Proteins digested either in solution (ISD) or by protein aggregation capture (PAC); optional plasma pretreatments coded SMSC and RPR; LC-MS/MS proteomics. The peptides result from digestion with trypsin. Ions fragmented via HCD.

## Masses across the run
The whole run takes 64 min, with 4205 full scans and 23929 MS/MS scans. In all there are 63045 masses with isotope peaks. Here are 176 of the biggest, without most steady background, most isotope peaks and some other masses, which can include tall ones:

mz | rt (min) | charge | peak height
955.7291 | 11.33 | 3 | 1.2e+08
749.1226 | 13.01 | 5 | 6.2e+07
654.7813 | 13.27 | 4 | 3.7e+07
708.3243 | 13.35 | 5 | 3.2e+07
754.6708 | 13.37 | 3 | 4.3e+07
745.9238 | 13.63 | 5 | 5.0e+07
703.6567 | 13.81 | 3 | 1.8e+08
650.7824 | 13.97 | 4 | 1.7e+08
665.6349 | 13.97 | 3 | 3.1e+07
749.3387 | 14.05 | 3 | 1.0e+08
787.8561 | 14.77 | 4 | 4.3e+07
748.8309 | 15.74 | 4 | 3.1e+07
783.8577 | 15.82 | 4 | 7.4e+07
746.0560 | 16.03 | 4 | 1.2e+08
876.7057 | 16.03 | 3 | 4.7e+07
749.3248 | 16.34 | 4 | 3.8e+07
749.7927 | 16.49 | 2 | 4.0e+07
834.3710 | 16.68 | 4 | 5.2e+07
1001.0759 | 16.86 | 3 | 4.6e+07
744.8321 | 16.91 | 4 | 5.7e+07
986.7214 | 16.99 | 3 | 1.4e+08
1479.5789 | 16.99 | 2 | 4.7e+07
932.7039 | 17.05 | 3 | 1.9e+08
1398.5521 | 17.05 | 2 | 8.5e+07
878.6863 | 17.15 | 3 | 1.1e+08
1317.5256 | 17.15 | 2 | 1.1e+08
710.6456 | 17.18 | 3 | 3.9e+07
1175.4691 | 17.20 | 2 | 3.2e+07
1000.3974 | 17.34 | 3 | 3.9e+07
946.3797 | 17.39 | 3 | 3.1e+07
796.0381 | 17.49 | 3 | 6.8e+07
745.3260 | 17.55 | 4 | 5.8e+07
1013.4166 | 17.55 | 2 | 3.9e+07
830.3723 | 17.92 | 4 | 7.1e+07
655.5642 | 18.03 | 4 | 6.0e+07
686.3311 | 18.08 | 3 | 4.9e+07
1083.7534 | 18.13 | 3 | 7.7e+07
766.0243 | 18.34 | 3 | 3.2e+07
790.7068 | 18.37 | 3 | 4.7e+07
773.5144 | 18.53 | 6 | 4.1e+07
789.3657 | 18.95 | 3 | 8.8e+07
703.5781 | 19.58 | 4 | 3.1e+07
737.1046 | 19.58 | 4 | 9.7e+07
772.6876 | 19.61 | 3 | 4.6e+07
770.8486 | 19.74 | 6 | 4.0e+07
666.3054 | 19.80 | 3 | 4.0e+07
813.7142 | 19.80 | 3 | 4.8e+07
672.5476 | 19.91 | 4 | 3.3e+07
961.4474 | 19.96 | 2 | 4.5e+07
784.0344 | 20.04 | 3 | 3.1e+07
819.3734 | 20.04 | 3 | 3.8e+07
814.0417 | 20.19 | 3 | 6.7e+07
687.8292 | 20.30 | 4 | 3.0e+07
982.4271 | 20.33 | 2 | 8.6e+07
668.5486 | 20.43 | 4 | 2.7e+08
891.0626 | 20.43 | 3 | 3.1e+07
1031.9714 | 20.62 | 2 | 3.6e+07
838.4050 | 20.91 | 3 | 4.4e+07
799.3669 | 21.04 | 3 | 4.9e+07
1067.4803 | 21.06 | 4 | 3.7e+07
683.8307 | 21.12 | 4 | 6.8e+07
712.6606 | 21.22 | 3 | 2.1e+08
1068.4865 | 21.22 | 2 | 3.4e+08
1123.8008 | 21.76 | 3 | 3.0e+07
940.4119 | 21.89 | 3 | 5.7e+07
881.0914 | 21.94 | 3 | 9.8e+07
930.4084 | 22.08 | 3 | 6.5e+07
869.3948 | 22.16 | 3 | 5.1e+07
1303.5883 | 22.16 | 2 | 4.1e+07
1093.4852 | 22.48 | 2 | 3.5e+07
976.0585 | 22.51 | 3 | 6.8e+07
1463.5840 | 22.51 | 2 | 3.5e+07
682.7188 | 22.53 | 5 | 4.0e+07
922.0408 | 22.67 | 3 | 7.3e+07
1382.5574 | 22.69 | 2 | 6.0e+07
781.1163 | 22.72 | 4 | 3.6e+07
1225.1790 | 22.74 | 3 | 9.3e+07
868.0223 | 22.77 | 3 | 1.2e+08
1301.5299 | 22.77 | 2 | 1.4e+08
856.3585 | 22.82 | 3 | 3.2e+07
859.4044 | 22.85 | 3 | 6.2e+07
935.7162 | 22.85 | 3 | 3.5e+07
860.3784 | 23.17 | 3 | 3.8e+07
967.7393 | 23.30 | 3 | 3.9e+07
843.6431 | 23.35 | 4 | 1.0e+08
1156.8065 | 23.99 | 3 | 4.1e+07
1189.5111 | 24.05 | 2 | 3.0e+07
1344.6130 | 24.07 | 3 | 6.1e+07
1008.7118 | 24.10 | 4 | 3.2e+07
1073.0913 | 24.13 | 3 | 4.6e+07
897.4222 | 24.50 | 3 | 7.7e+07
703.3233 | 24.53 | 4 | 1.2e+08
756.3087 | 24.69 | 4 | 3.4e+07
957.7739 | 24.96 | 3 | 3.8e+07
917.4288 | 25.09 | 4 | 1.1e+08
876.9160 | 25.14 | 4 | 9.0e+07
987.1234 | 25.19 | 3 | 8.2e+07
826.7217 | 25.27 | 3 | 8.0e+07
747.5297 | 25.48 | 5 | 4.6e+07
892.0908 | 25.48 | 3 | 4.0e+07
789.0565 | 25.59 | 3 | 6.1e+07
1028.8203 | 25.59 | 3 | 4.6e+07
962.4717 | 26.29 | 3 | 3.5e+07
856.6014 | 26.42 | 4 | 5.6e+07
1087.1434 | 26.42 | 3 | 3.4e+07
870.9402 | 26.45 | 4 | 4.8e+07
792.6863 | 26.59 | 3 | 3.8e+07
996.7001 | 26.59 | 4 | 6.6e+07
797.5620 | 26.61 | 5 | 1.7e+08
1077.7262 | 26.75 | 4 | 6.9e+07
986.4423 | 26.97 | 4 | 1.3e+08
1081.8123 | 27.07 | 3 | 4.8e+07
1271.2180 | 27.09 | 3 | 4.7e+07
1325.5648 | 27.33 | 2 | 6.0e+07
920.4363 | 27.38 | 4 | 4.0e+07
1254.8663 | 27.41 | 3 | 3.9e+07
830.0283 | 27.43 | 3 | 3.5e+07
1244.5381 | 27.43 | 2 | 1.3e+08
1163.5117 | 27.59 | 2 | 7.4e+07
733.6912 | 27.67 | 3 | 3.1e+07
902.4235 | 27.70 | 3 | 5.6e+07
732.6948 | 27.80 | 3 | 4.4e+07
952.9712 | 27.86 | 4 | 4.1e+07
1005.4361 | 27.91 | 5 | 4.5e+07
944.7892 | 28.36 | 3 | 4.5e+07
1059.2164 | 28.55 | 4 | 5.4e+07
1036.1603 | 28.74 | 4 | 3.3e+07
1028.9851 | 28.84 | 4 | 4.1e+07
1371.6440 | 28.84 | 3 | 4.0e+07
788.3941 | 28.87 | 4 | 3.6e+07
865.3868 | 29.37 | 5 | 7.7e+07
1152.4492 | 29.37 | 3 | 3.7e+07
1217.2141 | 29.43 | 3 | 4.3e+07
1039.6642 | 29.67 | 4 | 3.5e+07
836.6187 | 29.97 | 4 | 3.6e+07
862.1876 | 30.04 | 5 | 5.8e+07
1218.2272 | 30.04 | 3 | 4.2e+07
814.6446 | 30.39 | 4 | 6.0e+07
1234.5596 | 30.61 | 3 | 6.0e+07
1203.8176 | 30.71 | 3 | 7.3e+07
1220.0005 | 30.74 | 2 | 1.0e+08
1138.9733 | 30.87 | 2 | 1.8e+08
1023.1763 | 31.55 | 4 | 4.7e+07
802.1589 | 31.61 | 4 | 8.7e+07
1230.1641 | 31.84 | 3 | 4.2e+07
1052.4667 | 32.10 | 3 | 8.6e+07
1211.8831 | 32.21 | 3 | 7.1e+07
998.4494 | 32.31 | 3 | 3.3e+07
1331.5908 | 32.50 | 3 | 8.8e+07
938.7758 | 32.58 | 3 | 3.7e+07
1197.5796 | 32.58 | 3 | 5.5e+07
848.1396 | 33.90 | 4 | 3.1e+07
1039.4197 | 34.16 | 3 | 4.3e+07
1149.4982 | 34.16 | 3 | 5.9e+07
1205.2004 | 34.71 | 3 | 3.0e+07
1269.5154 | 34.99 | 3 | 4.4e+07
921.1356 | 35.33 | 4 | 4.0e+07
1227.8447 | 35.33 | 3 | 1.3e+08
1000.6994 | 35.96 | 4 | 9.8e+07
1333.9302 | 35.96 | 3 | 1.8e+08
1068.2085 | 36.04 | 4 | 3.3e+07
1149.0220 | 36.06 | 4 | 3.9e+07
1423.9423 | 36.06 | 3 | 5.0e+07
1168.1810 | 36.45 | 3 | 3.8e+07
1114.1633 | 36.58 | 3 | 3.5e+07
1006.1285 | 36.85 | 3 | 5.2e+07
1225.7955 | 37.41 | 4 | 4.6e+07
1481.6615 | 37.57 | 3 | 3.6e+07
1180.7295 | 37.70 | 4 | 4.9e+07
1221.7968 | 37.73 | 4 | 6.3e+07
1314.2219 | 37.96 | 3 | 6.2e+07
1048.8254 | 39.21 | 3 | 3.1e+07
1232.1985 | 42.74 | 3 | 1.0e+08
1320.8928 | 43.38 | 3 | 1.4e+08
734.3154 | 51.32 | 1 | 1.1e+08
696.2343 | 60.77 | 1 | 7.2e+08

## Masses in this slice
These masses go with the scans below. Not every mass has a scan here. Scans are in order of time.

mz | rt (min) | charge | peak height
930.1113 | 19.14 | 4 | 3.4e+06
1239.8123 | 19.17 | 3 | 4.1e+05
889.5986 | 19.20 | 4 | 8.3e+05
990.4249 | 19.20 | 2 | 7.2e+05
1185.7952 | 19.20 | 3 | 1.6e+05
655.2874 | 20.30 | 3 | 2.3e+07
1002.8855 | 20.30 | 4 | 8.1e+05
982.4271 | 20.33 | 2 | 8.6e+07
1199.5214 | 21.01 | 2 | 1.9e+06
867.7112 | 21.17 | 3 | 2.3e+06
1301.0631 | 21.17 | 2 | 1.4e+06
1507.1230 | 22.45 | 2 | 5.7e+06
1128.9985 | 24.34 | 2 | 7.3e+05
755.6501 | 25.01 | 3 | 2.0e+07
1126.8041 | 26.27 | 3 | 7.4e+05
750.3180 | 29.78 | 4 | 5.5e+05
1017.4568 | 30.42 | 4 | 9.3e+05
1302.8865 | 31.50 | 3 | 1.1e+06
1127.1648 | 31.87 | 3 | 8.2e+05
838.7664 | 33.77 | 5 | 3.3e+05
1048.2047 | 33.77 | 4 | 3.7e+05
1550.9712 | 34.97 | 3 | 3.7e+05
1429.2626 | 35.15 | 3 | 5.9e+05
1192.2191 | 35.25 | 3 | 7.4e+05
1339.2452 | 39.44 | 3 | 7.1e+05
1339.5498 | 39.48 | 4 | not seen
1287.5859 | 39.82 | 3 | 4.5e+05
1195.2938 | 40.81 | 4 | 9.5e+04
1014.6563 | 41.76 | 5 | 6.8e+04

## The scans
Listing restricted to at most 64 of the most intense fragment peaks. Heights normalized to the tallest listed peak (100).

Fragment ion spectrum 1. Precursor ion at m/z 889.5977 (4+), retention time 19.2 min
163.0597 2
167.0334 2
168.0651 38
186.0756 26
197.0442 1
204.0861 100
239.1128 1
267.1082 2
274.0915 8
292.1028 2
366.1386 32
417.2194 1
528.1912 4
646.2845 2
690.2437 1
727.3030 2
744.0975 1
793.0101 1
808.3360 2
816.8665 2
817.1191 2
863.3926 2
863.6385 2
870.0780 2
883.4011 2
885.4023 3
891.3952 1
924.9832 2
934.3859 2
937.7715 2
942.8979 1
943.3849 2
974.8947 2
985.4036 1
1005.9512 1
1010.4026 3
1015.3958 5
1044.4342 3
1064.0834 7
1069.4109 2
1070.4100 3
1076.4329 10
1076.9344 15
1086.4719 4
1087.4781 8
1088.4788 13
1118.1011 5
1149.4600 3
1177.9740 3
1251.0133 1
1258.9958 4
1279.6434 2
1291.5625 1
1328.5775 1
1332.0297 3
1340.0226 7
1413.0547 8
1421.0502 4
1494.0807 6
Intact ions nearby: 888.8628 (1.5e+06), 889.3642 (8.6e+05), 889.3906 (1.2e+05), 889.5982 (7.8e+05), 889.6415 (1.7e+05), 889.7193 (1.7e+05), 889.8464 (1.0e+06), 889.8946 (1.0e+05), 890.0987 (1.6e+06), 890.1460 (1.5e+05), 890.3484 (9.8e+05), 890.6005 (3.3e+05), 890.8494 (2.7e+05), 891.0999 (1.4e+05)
Peaks accounted for: 417.2194 -> y4 | 985.4036 -> y8 | 267.1082 -> b2 +HE | 808.3360 -> y7-NH3 | 239.1128 -> a2 | 168.0651 -> oxonium HexNAc-2H2O | 186.0756 -> oxonium HexNAc-H2O | 204.0861 -> oxonium HexNAc | 366.1386 -> oxonium HexHexNAc | 528.1912 -> oxonium Hex2HexNAc | 974.8947 -> Y0++ | 1076.4329 -> Y1++ | 1149.4600 -> Y1+Fuc++ | 1177.9740 -> Y2++ | 1251.0133 -> Y2+Fuc++ | 1258.9958 -> Y3++ | 1340.0226 -> Y4++ | 1421.0502 -> Y5++ | 1076.9344 -> Y1++ isotope
Peptide call: HEEGHM(+15.99)LNC(+57.02)TC(+57.02)FGQGR plus an N-glycan near 1607 Da; its composition is open - very likely

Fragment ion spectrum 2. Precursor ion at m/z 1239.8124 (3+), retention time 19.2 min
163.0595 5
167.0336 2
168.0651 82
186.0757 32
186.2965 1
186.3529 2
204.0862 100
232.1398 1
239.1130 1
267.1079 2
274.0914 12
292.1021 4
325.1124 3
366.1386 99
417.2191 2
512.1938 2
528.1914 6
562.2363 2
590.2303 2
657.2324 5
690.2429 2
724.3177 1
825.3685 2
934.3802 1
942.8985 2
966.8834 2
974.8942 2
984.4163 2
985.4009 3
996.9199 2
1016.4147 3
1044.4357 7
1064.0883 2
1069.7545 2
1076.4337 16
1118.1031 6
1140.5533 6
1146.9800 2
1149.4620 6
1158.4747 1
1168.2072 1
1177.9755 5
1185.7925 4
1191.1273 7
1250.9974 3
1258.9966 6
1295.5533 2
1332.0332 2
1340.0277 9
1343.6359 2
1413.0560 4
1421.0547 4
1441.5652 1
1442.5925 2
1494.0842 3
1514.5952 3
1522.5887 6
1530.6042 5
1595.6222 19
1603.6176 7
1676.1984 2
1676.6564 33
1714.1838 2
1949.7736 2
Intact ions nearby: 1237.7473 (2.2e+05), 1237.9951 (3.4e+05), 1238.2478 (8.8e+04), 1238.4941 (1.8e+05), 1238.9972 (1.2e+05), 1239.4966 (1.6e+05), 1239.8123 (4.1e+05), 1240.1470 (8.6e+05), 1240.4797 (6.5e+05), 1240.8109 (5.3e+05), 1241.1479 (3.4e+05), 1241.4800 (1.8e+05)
Peaks accounted for: 232.1398 -> y2 +GR | 417.2191 -> y4 +GQ | 724.3177 -> y6 +C(+57.02)F | 825.3685 -> y7 +T | 985.4009 -> y8 +C(+57.02) | 267.1079 -> b2 +HE | 590.2303 -> b5 +EGH | 1295.5533 -> y11-CH4SO | 239.1130 -> a2 | 562.2363 -> a5 | 168.0651 -> oxonium HexNAc-2H2O | 186.0757 -> oxonium HexNAc-H2O | 204.0862 -> oxonium HexNAc | 366.1386 -> oxonium HexHexNAc | 512.1938 -> oxonium HexHexNAcFuc | 528.1914 -> oxonium Hex2HexNAc | 974.8942 -> Y0++ | 1076.4337 -> Y1++ | 1149.4620 -> Y1+Fuc++ | 1177.9755 -> Y2++ | 1250.9974 -> Y2+Fuc++ | 1258.9966 -> Y3++ | 1340.0277 -> Y4++ | 1421.0547 -> Y5++
Peptide call: HEEGHM(+15.99)LNC(+57.02)TC(+57.02)FGQGR, glycosylated (about 1769 Da of glycan, composition uncertain) - very likely

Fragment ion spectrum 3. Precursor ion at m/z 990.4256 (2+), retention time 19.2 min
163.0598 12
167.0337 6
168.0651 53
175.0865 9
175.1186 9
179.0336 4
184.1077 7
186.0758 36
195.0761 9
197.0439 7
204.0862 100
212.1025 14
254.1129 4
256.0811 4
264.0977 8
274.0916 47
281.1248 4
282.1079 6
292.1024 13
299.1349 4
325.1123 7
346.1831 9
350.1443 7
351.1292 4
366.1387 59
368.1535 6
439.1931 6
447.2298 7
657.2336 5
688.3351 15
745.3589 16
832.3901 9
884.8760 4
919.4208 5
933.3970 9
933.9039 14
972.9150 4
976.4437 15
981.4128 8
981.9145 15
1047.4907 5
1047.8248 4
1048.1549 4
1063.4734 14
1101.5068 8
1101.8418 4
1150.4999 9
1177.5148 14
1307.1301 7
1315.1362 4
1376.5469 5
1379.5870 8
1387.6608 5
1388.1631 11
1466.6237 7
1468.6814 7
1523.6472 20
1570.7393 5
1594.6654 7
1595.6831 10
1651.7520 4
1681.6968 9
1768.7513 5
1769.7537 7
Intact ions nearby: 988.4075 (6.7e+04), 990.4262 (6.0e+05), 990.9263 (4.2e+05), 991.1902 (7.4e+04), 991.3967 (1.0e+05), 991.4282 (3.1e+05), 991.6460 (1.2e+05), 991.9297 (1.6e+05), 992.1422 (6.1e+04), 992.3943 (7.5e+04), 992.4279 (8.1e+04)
Peaks accounted for: 175.1186 -> y1 +R | 346.1831 -> y3 +GN | 447.2298 -> y4 +T | 688.3351 -> y7 +PGS | 745.3589 -> y8 +G | 832.3901 -> y9 +S | 919.4208 -> y10 +S | 976.4437 -> y11 +G | 1063.4734 -> y12 +S | 1177.5148 -> y13 +N | 1379.5870 -> y14 +W(+15.99) | 1466.6237 -> y15 +S | 1523.6472 -> y16 +G | 1594.6654 -> y17 +A | 1681.6968 -> y18 +S | 1768.7513 -> y19 +S | 884.8760 -> y19++ | 933.3970 -> y20++ +P | 212.1025 -> b2 +NP | 299.1349 -> b3 +S | 195.0761 -> b2-NH3 | 281.1248 -> b3-H2O | 282.1079 -> b3-NH3 | 368.1535 -> b4-H2O | 439.1931 -> b5-H2O | 184.1077 -> a2 | 981.4128 -> precursor-H2O++ | 981.9145 -> precursor-NH3++ | 933.9039 -> y20++ isotope | 1769.7537 -> y19 isotope
Peptide call: NPSSAGSW(+15.99)NSGSSGPGSTGNR - very likely

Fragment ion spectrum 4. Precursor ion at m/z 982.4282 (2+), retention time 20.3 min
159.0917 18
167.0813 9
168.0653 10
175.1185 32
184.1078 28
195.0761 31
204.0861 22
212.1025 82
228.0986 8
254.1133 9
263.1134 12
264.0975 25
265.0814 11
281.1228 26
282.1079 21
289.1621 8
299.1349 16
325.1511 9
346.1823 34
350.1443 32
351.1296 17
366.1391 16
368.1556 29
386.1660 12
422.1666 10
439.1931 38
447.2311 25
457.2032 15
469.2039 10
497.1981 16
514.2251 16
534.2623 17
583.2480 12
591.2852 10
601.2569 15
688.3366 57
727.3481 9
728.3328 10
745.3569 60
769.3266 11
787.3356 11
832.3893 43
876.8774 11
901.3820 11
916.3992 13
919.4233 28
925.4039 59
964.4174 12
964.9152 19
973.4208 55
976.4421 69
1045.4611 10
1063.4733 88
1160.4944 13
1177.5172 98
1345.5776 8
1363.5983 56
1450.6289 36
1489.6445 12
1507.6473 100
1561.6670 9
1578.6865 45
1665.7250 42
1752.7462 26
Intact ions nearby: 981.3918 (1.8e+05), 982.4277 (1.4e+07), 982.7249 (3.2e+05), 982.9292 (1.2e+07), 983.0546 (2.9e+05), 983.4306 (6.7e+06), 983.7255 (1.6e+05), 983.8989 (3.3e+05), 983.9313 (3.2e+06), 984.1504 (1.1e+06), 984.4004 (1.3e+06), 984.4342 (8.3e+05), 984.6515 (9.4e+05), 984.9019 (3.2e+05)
Against scan 3, this peptide measures about 15.99 Da lighter. Recurring here: that scan's y4, y7, y8, y9, y10, y11, y12 and y13. Moved by the same mass: that scan's y14 to 1363.5983, y15 to 1450.6289, y16 to 1507.6473, y17 to 1578.6865, y18 to 1665.7250.
Peaks accounted for: 175.1185 -> y1 +R | 289.1621 -> y2 +N | 346.1823 -> y3 +G | 447.2311 -> y4 +T | 534.2623 -> y5 +S | 591.2852 -> y6 +G | 688.3366 -> y7 +P | 745.3569 -> y8 +G | 832.3893 -> y9 +S | 919.4233 -> y10 +S | 976.4421 -> y11 +G | 1063.4733 -> y12 +S | 1177.5172 -> y13 +N | 1363.5983 -> y14 +W | 1450.6289 -> y15 +S | 1507.6473 -> y16 +G | 1578.6865 -> y17 +A | 1665.7250 -> y18 +S | 1752.7462 -> y19 +S | 876.8774 -> y19++ | 925.4039 -> y20++ +P | 212.1025 -> b2 +NP | 299.1349 -> b3 +S | 386.1660 -> b4 +S | 457.2032 -> b5 +A | 514.2251 -> b6 +G | 601.2569 -> b7 +S | 787.3356 -> b8 +W | 901.3820 -> b9 +N | 727.3481 -> y8-H2O | 728.3328 -> y8-NH3 | 1045.4611 -> y12-H2O | 1160.4944 -> y13-NH3 | 1345.5776 -> y14-H2O | 1489.6445 -> y16-H2O | 1561.6670 -> y17-NH3 | 916.3992 -> y20-H2O++ | 195.0761 -> b2-NH3 | 281.1228 -> b3-H2O | 282.1079 -> b3-NH3 | 368.1556 -> b4-H2O | 439.1931 -> b5-H2O | 497.1981 -> b6-NH3 | 583.2480 -> b7-H2O | 769.3266 -> b8-H2O | 184.1078 -> a2 | 973.4208 -> precursor-H2O++ | 159.0917 -> imm(W)
Peptide call: NPSSAGSWNSGSSGPGSTGNR - near certain

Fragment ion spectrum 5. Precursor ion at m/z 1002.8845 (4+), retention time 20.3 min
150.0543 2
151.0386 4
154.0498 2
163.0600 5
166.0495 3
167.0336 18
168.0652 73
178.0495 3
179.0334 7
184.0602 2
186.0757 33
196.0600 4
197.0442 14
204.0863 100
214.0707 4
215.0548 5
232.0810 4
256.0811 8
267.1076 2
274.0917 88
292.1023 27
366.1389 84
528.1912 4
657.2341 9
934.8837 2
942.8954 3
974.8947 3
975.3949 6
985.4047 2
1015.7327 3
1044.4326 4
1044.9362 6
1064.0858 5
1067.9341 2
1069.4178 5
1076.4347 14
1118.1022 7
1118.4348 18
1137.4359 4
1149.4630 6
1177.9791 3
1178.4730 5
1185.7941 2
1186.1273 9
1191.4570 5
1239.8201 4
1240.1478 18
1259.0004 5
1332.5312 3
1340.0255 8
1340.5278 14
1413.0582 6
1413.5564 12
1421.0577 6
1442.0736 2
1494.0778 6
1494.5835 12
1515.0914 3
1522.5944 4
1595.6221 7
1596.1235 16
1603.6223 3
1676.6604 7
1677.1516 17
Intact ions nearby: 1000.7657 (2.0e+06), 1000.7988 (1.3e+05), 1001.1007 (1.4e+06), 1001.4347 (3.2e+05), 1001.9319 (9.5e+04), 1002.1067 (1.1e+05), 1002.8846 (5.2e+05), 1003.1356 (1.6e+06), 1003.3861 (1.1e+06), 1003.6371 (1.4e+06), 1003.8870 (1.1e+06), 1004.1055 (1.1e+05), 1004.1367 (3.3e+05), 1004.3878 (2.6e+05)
Peaks accounted for: nothing assigned
Peptide call: no peptide assigned

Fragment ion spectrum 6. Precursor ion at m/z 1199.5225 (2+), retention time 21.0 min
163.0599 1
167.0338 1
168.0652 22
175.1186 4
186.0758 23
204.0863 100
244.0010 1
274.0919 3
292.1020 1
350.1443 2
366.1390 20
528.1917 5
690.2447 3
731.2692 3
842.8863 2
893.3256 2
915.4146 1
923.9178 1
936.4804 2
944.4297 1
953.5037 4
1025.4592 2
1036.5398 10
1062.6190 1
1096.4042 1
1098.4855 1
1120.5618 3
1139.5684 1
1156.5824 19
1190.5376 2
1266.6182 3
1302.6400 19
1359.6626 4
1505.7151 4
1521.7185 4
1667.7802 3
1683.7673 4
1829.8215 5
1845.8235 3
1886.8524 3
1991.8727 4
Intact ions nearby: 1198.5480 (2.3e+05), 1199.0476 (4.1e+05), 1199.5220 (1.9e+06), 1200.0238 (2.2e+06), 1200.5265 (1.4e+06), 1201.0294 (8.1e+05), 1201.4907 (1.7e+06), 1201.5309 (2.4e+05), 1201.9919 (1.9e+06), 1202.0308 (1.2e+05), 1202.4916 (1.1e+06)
Peaks accounted for: nothing assigned
Peptide call: no reliable match

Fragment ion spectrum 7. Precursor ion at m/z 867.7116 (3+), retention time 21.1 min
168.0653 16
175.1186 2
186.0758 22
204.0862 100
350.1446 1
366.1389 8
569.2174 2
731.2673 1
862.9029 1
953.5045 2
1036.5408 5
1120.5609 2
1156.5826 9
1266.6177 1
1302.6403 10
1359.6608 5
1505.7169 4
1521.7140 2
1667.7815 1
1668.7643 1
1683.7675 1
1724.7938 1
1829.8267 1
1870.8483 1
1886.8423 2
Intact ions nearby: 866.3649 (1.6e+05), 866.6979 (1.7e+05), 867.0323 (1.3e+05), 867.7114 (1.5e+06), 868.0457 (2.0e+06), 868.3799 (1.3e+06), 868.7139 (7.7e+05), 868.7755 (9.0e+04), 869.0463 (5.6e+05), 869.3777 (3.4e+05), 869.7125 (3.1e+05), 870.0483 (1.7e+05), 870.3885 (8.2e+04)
Peaks accounted for: nothing assigned
Peptide call: unassigned

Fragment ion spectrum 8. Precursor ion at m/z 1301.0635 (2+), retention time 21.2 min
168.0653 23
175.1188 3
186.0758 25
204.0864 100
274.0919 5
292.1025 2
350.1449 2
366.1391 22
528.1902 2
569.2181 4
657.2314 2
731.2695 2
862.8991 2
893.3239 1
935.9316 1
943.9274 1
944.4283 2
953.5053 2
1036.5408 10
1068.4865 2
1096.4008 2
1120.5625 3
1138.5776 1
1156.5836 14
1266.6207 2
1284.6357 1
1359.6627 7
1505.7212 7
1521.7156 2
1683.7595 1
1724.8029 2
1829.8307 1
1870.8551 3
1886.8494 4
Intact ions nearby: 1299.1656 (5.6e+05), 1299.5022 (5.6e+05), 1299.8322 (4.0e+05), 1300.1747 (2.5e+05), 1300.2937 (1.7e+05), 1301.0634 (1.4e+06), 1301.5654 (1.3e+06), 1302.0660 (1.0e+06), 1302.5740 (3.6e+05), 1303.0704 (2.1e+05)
Peaks accounted for: nothing assigned
Peptide call: no reliable match

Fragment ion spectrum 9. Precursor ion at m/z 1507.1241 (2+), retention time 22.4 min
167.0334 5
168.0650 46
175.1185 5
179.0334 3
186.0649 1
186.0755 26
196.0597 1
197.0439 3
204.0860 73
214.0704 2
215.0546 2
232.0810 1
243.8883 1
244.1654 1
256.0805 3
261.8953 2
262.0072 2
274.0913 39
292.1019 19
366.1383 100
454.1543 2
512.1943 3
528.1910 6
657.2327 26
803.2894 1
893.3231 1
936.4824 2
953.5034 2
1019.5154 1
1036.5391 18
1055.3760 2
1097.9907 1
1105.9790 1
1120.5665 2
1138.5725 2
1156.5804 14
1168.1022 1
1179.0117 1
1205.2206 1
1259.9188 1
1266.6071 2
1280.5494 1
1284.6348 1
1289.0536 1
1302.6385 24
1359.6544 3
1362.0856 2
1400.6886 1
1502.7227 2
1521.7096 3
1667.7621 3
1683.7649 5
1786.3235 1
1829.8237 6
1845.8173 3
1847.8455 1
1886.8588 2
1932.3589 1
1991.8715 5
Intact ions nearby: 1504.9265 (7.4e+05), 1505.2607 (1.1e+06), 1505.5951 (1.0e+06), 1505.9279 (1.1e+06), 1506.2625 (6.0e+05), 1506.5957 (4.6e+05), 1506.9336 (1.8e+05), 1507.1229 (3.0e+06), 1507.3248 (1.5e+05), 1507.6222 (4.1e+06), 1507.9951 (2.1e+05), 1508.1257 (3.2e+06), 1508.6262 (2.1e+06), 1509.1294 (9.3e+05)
Peaks accounted for: nothing assigned
Peptide call: no reliable match

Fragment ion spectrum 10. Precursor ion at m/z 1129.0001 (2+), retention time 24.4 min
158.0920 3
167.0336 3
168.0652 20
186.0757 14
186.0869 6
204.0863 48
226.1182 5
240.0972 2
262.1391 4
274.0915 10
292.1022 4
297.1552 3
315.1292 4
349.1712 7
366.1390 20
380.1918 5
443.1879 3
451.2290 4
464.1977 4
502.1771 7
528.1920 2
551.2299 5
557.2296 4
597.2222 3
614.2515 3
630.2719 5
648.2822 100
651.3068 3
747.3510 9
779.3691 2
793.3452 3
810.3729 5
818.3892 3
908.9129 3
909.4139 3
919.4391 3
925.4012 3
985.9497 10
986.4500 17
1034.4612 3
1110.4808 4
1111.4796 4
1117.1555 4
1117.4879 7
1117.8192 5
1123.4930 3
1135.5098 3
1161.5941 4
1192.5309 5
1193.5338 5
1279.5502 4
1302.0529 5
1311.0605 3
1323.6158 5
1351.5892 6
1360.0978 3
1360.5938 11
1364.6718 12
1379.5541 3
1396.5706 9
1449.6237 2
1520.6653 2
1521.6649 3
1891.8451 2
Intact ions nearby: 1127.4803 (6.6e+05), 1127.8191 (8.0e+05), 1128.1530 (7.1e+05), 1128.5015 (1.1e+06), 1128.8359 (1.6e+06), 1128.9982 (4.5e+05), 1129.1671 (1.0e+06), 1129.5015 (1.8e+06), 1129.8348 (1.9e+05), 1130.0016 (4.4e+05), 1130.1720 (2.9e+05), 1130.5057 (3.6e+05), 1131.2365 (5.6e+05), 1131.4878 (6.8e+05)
Peaks accounted for: 262.1391 -> y2 +DK | 349.1712 -> y3 +S | 464.1977 -> y4 +D | 551.2299 -> y5 +S | 648.2822 -> y6 +P | 747.3510 -> y7 +V | 818.3892 -> y8 +A | 919.4391 -> y9 +T | 1034.4612 -> y10 +D | 1135.5098 -> y11 +T | 1192.5309 -> y12 +G | 1449.6237 -> y14 +EQ | 1520.6653 -> y15 +A | 908.9129 -> y18++ +PQA | 985.9497 -> y20++ +PG | 630.2719 -> y6-H2O | 366.1390 -> b4-H2O | 158.0920 -> internal-QG-CO | 186.0869 -> internal-QG | 226.1182 -> internal-PQ | 297.1552 -> internal-PQA | 315.1292 -> internal-EQG | 380.1918 -> internal-PGPQ | 451.2290 -> internal-PGPQA | 502.1771 -> internal-PSDSD | 909.4139 -> y18++ isotope | 986.4500 -> y20++ isotope | 1193.5338 -> y12 isotope | 1521.6649 -> y15 isotope
Peptide call: GDNPGPQAAEQGTDTAVPSDSDK - near certain

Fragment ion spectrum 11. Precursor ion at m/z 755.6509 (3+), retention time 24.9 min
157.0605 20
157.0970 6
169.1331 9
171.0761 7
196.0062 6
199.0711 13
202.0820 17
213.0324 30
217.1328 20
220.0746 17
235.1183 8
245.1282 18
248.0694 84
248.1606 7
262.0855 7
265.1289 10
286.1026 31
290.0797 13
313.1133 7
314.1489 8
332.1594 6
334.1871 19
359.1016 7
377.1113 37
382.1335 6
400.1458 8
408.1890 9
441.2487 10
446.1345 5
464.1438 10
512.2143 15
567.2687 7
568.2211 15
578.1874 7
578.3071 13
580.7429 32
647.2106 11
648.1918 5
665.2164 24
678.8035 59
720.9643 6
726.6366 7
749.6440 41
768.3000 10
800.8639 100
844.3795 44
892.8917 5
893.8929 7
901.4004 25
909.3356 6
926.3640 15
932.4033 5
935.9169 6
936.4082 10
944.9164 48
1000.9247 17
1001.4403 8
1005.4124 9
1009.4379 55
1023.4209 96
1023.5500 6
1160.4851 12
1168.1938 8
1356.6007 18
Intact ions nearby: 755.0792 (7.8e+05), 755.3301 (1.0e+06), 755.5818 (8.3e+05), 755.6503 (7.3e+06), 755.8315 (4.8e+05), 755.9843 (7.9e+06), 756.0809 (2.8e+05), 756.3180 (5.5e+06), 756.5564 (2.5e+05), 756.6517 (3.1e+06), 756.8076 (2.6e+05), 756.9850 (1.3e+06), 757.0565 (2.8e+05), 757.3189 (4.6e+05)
Peaks accounted for: 248.1606 -> y2 +TK | 408.1890 -> y3 +C(+57.02) | 568.2211 -> y4 +C(+57.02) | 768.3000 -> y6 +AE | 926.3640 -> y8 +GT | 1023.4209 -> y9 +P | 512.2143 -> y9++ | 1160.4851 -> y10 +H | 580.7429 -> y10++ | 1356.6007 -> y12 +PV | 678.8035 -> y12++ | 800.8639 -> y14++ +PF | 844.3795 -> y15++ +S | 901.4004 -> y16++ +N | 944.9164 -> y17++ +S | 1009.4379 -> y18++ +E | 726.6366 -> y19+++ +C(+57.02) | 248.0694 -> b2 +SC(+57.02) | 377.1113 -> b3 +E | 464.1438 -> b4 +S | 578.1874 -> b5 +N | 665.2164 -> b6 +S | 909.3356 -> b8 +PF | 1005.4124 -> y9-H2O | 892.8917 -> y16-NH3++ | 935.9169 -> y17-H2O++ | 936.4082 -> y17-NH3++ | 1000.9247 -> y18-NH3++ | 359.1016 -> b3-H2O | 446.1345 -> b4-H2O | 647.2106 -> b6-H2O | 648.1918 -> b6-NH3 | 220.0746 -> a2 | 749.6440 -> precursor-H2O+++ | 202.0820 -> internal-SN | 217.1328 -> internal-PF-CO | 235.1183 -> internal-HP | 245.1282 -> internal-PF | 262.0855 -> internal-C(+57.02)T | 290.0797 -> internal-C(+57.02)E | 314.1489 -> internal-SPF-H2O | 332.1594 -> internal-SPF | 334.1871 -> internal-PVH | 441.2487 -> internal-PFPV | 578.3071 -> internal-PFPVH
Peptide call: SC(+57.02)ESNSPFPVHPGTAEC(+57.02)C(+57.02)TK - near certain

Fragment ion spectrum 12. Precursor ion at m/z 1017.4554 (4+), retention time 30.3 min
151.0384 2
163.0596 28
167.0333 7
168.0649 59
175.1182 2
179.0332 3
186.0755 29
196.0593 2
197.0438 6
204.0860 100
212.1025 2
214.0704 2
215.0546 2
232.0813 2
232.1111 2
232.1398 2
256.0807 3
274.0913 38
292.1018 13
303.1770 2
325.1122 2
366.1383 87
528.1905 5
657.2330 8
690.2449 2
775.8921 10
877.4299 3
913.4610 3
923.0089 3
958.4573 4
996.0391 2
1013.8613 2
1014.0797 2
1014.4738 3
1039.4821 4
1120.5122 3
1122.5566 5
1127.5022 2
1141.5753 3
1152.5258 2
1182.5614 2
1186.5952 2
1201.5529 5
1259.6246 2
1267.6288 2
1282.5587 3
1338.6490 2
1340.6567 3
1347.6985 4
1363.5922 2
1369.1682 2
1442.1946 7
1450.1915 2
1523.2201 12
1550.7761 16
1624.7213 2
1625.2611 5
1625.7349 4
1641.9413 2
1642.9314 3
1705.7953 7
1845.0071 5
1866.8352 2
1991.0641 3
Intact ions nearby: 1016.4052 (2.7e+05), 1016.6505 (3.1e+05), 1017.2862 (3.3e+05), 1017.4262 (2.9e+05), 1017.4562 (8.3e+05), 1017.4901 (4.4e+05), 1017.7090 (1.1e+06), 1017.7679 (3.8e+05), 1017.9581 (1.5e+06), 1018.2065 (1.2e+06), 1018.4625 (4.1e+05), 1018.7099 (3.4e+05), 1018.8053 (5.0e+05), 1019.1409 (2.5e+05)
Peaks accounted for: nothing assigned
Peptide call: not identified

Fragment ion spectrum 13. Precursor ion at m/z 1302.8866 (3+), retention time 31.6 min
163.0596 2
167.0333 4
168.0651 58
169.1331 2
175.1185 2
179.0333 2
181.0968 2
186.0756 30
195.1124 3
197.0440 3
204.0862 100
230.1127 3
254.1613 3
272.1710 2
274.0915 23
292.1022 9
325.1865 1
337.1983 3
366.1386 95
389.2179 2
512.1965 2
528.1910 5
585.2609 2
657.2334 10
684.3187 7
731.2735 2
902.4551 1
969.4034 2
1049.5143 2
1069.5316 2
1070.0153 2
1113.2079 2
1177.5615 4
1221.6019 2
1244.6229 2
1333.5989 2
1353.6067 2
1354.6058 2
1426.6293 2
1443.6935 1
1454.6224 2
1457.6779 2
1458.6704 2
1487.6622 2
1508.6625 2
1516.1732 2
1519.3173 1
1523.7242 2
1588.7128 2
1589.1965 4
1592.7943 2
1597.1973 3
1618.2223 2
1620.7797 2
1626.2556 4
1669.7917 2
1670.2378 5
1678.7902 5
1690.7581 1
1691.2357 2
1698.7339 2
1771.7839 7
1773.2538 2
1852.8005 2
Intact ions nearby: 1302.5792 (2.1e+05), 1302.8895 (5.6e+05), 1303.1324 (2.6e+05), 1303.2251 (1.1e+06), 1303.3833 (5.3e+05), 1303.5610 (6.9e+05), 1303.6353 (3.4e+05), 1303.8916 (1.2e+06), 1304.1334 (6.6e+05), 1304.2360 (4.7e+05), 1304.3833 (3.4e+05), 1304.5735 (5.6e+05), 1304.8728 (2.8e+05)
Peaks accounted for: nothing assigned
Peptide call: unassigned

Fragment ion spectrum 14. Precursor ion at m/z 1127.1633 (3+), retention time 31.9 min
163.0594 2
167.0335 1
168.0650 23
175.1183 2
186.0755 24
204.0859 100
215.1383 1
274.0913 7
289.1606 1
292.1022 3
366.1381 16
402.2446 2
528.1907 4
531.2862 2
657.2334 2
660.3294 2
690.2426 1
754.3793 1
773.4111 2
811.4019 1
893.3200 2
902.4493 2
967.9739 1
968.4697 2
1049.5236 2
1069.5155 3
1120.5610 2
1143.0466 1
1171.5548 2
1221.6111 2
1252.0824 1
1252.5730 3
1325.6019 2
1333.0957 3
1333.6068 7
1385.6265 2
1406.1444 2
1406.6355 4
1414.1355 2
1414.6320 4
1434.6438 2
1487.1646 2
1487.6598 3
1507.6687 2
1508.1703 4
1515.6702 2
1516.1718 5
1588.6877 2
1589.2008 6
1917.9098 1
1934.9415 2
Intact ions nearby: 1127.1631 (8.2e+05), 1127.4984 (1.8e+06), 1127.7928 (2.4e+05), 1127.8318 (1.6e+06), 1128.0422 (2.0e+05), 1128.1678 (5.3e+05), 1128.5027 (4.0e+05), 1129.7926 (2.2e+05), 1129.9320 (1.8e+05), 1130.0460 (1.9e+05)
Peaks accounted for: 175.1183 -> y1 +R | 289.1606 -> y2 +N | 402.2446 -> y3 +L | 531.2862 -> y4 +E | 660.3294 -> y5 +E | 773.4111 -> y6 +I | 902.4493 -> y7 +E | 1049.5236 -> y8 +F | 1120.5610 -> y9 +A | 1221.6111 -> y10 +T | 215.1383 -> b2 +TL | 168.0650 -> oxonium HexNAc-2H2O | 186.0755 -> oxonium HexNAc-H2O | 204.0859 -> oxonium HexNAc | 366.1381 -> oxonium HexHexNAc | 528.1907 -> oxonium Hex2HexNAc | 967.9739 -> Y0++ | 1069.5155 -> Y1++ | 1252.0824 -> Y3++ | 1333.0957 -> Y4++ | 1414.1355 -> Y5++ | 1934.9415 -> Y0 | 968.4697 -> Y0++ isotope | 1333.6068 -> Y4++ isotope | 1414.6320 -> Y5++ isotope
Peptide call: TLAGENQTAFEIEELNR plus an N-glycan near 1445 Da; its composition is open - very likely

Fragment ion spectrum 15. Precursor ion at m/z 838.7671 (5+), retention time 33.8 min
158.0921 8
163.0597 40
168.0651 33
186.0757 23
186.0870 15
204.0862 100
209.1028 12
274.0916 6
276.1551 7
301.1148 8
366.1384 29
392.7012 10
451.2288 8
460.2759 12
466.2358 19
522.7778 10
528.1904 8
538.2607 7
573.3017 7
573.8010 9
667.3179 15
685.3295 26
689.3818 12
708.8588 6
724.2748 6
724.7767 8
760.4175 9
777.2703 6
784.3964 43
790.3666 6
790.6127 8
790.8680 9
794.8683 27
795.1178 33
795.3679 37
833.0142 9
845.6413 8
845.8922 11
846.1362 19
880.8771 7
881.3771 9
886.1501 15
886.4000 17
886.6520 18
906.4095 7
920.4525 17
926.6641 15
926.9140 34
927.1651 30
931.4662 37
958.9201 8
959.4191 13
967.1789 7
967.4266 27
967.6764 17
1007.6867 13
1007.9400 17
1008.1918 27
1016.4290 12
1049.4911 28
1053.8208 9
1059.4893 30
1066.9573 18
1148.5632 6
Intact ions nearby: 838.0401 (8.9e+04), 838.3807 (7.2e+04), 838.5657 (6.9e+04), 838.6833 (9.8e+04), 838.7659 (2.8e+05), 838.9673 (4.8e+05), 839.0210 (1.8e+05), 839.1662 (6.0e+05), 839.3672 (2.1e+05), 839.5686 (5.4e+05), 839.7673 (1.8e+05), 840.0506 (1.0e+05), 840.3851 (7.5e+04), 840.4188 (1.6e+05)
Peaks accounted for: 209.1028 -> b2 +HA | 451.2288 -> b4 +EL | 538.2607 -> b5 +S | 685.3295 -> b6 +F | 784.3964 -> b7 +V | 392.7012 -> b7++ | 931.4662 -> b8 +F | 466.2358 -> b8++ | 522.7778 -> b9++ +L | 573.3017 -> b10++ +T | 708.8588 -> b13++ +DGV | 158.0921 -> y1-NH3 | 906.4095 -> y8-CH4SO | 667.3179 -> b6-H2O | 168.0651 -> oxonium HexNAc-2H2O | 186.0757 -> oxonium HexNAc-H2O | 204.0862 -> oxonium HexNAc | 366.1384 -> oxonium HexHexNAc | 528.1904 -> oxonium Hex2HexNAc | 794.8683 -> Y1++++ | 845.6413 -> Y2++++ | 886.1501 -> Y3++++ | 926.6641 -> Y4++++ | 967.1789 -> Y5++++ | 1059.4893 -> Y1+++ | 573.8010 -> b10++ isotope | 795.1178 -> Y1++++ isotope | 795.3679 -> Y1++++ 2nd isotope | 845.8922 -> Y2++++ isotope | 846.1362 -> Y2++++ 2nd isotope | 886.4000 -> Y3++++ isotope | 886.6520 -> Y3++++ 2nd isotope | 926.9140 -> Y4++++ isotope | 927.1651 -> Y4++++ 2nd isotope | 967.4266 -> Y5++++ isotope | 967.6764 -> Y5++++ 2nd isotope
Peptide call: HAELSFVFLTDGVTGN(+1216.42)DSLHESAHSM(+15.99)R - very likely

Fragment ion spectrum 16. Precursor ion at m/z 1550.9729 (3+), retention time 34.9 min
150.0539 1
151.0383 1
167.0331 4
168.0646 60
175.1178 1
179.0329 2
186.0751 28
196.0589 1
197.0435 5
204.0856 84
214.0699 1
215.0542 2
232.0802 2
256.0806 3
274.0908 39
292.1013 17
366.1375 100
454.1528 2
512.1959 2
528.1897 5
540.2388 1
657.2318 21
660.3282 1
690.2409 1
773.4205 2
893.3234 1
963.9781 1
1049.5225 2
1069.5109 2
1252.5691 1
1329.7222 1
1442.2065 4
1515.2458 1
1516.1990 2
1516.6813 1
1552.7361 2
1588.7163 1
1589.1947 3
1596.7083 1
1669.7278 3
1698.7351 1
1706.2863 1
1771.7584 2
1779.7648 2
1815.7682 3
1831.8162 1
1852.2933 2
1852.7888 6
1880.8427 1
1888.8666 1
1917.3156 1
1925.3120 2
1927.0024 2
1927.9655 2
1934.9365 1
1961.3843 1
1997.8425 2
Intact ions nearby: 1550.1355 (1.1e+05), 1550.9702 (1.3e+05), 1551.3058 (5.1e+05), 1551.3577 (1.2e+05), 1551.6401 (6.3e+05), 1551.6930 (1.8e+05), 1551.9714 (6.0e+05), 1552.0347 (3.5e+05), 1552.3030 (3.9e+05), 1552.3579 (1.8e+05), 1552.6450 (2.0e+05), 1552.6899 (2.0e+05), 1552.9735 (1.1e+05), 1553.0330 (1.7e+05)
Peaks accounted for: 175.1178 -> y1 +R | 660.3282 -> y5 | 773.4205 -> y6 +I | 1049.5225 -> y8 +FE | 1516.6813 -> b14-NH3 | 168.0646 -> oxonium HexNAc-2H2O | 186.0751 -> oxonium HexNAc-H2O | 204.0856 -> oxonium HexNAc | 274.0908 -> oxonium NeuAc-H2O | 292.1013 -> oxonium NeuAc | 366.1375 -> oxonium HexHexNAc | 512.1959 -> oxonium HexHexNAcFuc | 528.1897 -> oxonium Hex2HexNAc | 657.2318 -> oxonium HexHexNAcNeuAc | 1069.5109 -> Y1++ | 1934.9365 -> Y0
Peptide call: TLAGEN(+2715.96)QTAFEIEELNR - very likely

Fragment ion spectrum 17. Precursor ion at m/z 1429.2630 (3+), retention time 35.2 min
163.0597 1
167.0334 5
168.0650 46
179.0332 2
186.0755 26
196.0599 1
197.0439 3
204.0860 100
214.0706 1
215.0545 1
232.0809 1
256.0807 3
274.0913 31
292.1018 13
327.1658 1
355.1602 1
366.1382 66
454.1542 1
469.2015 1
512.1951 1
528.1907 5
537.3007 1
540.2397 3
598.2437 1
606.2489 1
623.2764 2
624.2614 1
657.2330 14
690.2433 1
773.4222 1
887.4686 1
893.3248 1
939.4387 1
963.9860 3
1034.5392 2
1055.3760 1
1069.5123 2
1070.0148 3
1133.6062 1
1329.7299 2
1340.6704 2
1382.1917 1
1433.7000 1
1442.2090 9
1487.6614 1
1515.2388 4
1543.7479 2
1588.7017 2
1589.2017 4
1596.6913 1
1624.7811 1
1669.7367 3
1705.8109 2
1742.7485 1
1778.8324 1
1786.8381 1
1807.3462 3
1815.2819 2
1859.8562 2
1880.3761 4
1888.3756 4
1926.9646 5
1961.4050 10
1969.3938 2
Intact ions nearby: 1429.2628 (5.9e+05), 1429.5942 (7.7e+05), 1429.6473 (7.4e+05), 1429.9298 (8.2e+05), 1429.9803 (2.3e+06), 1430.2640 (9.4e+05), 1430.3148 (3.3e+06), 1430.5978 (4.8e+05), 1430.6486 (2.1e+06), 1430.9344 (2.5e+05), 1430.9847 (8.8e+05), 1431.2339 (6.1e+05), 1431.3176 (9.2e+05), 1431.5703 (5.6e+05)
Peaks accounted for: nothing assigned
Peptide call: not identified

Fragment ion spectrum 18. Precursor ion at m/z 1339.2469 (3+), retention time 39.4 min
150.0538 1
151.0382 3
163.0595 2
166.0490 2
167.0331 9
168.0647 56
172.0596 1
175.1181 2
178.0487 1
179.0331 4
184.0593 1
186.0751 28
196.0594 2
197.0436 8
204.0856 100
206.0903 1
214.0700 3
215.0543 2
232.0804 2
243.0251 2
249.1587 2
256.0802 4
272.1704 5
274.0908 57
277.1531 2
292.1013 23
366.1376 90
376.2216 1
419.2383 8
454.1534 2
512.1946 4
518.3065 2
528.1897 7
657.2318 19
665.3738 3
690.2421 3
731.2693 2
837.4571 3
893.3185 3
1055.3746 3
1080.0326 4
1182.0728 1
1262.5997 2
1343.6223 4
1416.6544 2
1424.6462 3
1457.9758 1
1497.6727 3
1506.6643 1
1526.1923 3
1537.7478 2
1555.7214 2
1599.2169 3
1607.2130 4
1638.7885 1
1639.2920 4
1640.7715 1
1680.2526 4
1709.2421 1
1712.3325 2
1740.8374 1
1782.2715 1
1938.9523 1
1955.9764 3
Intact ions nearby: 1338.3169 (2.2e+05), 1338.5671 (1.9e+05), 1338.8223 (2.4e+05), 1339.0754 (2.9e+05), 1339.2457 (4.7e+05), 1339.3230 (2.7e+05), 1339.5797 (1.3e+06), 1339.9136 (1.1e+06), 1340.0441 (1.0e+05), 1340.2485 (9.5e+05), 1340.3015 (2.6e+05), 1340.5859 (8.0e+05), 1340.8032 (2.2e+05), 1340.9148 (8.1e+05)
Peaks accounted for: 175.1181 -> y1 +R | 272.1704 -> y2 +P | 419.2383 -> y3 +F | 518.3065 -> y4 +V | 665.3738 -> y5 +F | 837.4571 -> y7 +TA | 277.1531 -> b2 +IY | 376.2216 -> b3 +V | 1537.7478 -> b14 | 249.1587 -> a2 | 168.0647 -> oxonium HexNAc-2H2O | 186.0751 -> oxonium HexNAc-H2O | 204.0856 -> oxonium HexNAc | 274.0908 -> oxonium NeuAc-H2O | 292.1013 -> oxonium NeuAc | 366.1376 -> oxonium HexHexNAc | 512.1946 -> oxonium HexHexNAcFuc | 528.1897 -> oxonium Hex2HexNAc | 657.2318 -> oxonium HexHexNAcNeuAc | 1080.0326 -> Y1++ | 1262.5997 -> Y3++ | 1343.6223 -> Y4++ | 1424.6462 -> Y5++ | 1955.9764 -> Y0
Peptide call: IYVLDGTQN(+2059.73)DTAFVFPR - very likely

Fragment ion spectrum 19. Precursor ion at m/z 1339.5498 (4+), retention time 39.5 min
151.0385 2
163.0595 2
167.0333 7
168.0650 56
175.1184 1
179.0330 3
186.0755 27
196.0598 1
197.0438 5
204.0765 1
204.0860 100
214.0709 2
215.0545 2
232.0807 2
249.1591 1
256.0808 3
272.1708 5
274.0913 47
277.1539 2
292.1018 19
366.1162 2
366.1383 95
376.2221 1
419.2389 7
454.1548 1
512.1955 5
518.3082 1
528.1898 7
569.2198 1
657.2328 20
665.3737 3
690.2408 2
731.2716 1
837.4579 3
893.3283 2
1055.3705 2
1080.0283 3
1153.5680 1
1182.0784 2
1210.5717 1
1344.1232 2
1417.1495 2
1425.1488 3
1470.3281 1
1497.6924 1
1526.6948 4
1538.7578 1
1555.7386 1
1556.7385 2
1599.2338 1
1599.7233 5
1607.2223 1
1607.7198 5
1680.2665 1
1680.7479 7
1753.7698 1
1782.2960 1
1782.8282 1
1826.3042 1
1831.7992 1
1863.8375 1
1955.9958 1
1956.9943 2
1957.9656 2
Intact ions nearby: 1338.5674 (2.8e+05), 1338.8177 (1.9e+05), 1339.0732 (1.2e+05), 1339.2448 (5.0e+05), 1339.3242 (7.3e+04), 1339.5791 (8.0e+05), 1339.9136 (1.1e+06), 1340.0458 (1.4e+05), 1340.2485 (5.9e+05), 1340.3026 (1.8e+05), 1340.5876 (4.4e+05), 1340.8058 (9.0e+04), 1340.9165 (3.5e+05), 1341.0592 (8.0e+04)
Peaks accounted for: 175.1184 -> y1 +R | 272.1708 -> y2 +P | 419.2389 -> y3 +F | 518.3082 -> y4 +V | 665.3737 -> y5 +F | 837.4579 -> y7 +TA | 277.1539 -> b2 +IY | 376.2221 -> b3 +V | 249.1591 -> a2 | 168.0650 -> oxonium HexNAc-2H2O | 186.0755 -> oxonium HexNAc-H2O | 204.0860 -> oxonium HexNAc | 274.0913 -> oxonium NeuAc-H2O | 292.1018 -> oxonium NeuAc | 366.1383 -> oxonium HexHexNAc | 512.1955 -> oxonium HexHexNAcFuc | 528.1898 -> oxonium Hex2HexNAc | 657.2328 -> oxonium HexHexNAcNeuAc | 1080.0283 -> Y1++ | 1955.9958 -> Y0 | 1956.9943 -> Y0 isotope
Peptide call: IYVLDGTQNDTAFVFPR plus an N-glycan near 3397 Da; its composition is open, taking the precursor as the M+2 isotope peak - very likely

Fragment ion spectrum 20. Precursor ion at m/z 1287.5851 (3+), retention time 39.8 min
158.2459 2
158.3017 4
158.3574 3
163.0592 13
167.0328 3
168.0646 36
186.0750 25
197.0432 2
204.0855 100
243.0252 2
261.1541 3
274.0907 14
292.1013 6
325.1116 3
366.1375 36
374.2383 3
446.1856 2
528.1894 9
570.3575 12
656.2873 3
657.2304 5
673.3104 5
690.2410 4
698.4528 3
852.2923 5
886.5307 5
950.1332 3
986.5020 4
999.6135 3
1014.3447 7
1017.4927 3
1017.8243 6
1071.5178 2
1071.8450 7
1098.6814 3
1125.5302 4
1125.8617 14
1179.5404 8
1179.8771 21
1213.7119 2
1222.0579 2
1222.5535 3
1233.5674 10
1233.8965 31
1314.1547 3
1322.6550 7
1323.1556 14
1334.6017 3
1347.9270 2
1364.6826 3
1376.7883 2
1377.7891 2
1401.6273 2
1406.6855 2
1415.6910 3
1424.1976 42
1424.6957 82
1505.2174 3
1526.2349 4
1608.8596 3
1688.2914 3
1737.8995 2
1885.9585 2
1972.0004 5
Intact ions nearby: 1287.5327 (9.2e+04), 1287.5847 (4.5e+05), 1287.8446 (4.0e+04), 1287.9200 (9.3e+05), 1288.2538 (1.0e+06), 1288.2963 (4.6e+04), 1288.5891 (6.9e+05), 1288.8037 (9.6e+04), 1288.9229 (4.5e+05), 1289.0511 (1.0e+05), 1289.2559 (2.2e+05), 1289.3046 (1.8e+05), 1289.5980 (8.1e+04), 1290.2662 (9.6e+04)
Peaks accounted for: 261.1541 -> y2 +NK | 374.2383 -> y3 +L | 570.3575 -> y5 +PV | 698.4528 -> y6 +K | 886.5307 -> y8 +ST | 999.6135 -> y9 +L | 1098.6814 -> y10 +V | 1213.7119 -> y11 +D | 1608.8596 -> y14 +TMY | 1737.8995 -> y15 +E | 1972.0004 -> y17 +SF | 986.5020 -> y17++ | 446.1856 -> b4 | 673.3104 -> b6 +NI | 656.2873 -> b6-NH3 | 168.0646 -> oxonium HexNAc-2H2O | 186.0750 -> oxonium HexNAc-H2O | 204.0855 -> oxonium HexNAc | 366.1375 -> oxonium HexHexNAc | 528.1894 -> oxonium Hex2HexNAc | 1017.4927 -> Y2+++ | 1071.5178 -> Y3+++ | 1125.5302 -> Y4+++ | 1179.5404 -> Y5+++ | 1322.6550 -> Y0++ | 1424.1976 -> Y1++ | 1017.8243 -> Y2+++ isotope | 1071.8450 -> Y3+++ isotope | 1125.8617 -> Y4+++ isotope | 1179.8771 -> Y5+++ isotope | 1323.1556 -> Y0++ isotope | 1424.6957 -> Y1++ isotope
Peptide call: TSQENISFETMYDVLSTKPVLNK, glycosylated (about 1216 Da of glycan, composition uncertain) - very likely

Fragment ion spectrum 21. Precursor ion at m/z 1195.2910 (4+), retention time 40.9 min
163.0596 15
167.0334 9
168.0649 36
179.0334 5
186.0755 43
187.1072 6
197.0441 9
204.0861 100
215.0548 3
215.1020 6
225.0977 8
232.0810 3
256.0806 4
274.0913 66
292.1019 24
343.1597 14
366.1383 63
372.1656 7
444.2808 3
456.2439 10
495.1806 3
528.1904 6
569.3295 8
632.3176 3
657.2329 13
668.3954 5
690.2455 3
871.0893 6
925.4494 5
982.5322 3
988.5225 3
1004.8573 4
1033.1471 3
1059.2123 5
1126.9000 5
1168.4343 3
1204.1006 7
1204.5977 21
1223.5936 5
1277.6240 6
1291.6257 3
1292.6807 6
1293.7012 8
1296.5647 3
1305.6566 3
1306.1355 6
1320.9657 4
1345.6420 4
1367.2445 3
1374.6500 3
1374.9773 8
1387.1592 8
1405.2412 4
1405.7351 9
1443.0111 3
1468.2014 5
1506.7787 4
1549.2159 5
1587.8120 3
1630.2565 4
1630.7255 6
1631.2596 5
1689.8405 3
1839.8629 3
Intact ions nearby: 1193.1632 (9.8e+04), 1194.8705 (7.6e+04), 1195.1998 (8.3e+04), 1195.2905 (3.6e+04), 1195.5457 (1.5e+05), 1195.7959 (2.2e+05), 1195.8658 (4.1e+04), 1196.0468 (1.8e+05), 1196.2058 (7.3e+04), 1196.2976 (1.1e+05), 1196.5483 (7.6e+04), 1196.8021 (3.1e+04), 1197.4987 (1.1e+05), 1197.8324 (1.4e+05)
Peaks accounted for: nothing assigned
Peptide call: no peptide assigned

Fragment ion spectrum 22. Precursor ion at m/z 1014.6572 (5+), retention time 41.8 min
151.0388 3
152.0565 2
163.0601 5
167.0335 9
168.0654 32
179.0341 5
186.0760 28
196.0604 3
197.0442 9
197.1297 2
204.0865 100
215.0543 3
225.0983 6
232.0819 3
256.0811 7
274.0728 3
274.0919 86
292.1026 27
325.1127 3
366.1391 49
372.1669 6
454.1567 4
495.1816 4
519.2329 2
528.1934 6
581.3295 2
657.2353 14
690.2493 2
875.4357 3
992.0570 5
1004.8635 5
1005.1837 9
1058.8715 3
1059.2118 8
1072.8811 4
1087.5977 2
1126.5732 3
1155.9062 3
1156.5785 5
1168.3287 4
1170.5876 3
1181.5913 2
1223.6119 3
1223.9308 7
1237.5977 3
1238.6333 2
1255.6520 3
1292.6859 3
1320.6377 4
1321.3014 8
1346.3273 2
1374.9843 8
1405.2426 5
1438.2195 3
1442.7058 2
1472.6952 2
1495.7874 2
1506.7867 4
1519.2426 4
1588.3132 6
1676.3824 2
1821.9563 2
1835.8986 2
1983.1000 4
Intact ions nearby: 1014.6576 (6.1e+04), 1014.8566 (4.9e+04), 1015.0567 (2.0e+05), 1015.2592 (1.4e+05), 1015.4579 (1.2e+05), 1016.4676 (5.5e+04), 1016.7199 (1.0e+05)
Peaks accounted for: nothing assigned
Peptide call: unknown

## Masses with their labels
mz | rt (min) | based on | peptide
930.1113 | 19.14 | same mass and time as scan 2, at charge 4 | HEEGHM(+15.99)LNC(+57.02)TC(+57.02)FGQGR with an N-glycan of about 1769 Da, composition not settled
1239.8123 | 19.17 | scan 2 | HEEGHM(+15.99)LNC(+57.02)TC(+57.02)FGQGR plus an N-glycan near 1769 Da; its composition is open
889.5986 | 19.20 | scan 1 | HEEGHM(+15.99)LNC(+57.02)TC(+57.02)FGQGR plus an N-glycan near 1607 Da; its composition is open
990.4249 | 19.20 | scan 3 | NPSSAGSW(+15.99)NSGSSGPGSTGNR
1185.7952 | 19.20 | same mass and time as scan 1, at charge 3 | HEEGHM(+15.99)LNC(+57.02)TC(+57.02)FGQGR plus an N-glycan near 1607 Da; its composition is open
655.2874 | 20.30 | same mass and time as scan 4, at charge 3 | NPSSAGSWNSGSSGPGSTGNR
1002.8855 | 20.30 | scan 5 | unknown
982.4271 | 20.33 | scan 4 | NPSSAGSWNSGSSGPGSTGNR
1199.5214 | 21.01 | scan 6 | unknown
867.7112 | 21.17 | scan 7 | unknown
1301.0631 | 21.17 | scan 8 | unknown
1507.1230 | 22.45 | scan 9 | unknown
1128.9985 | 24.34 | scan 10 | GDNPGPQAAEQGTDTAVPSDSDK
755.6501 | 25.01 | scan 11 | SC(+57.02)ESNSPFPVHPGTAEC(+57.02)C(+57.02)TK
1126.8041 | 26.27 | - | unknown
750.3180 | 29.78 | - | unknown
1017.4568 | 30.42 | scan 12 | unknown
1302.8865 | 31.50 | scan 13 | unknown
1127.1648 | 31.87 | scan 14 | TLAGENQTAFEIEELNR, glycosylated (about 1445 Da of glycan, composition uncertain)
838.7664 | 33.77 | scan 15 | HAELSFVFLTDGVTGN(+1216.42)DSLHESAHSM(+15.99)R
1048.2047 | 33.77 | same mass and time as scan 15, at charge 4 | HAELSFVFLTDGVTGN(+1216.42)DSLHESAHSM(+15.99)R
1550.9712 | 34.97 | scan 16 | TLAGEN(+2715.96)QTAFEIEELNR
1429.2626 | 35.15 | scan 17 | unknown
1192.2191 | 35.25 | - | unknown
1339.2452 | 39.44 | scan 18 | IYVLDGTQN(+2059.73)DTAFVFPR
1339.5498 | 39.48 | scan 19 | IYVLDGTQNDTAFVFPR plus an N-glycan near 3397 Da; its composition is open, taking the precursor as the M+2 isotope peak
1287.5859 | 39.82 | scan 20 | TSQENISFETMYDVLSTKPVLNK carrying about 1216 Da of N-glycan of unsettled composition
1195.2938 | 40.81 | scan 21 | unknown
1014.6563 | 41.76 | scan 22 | unknown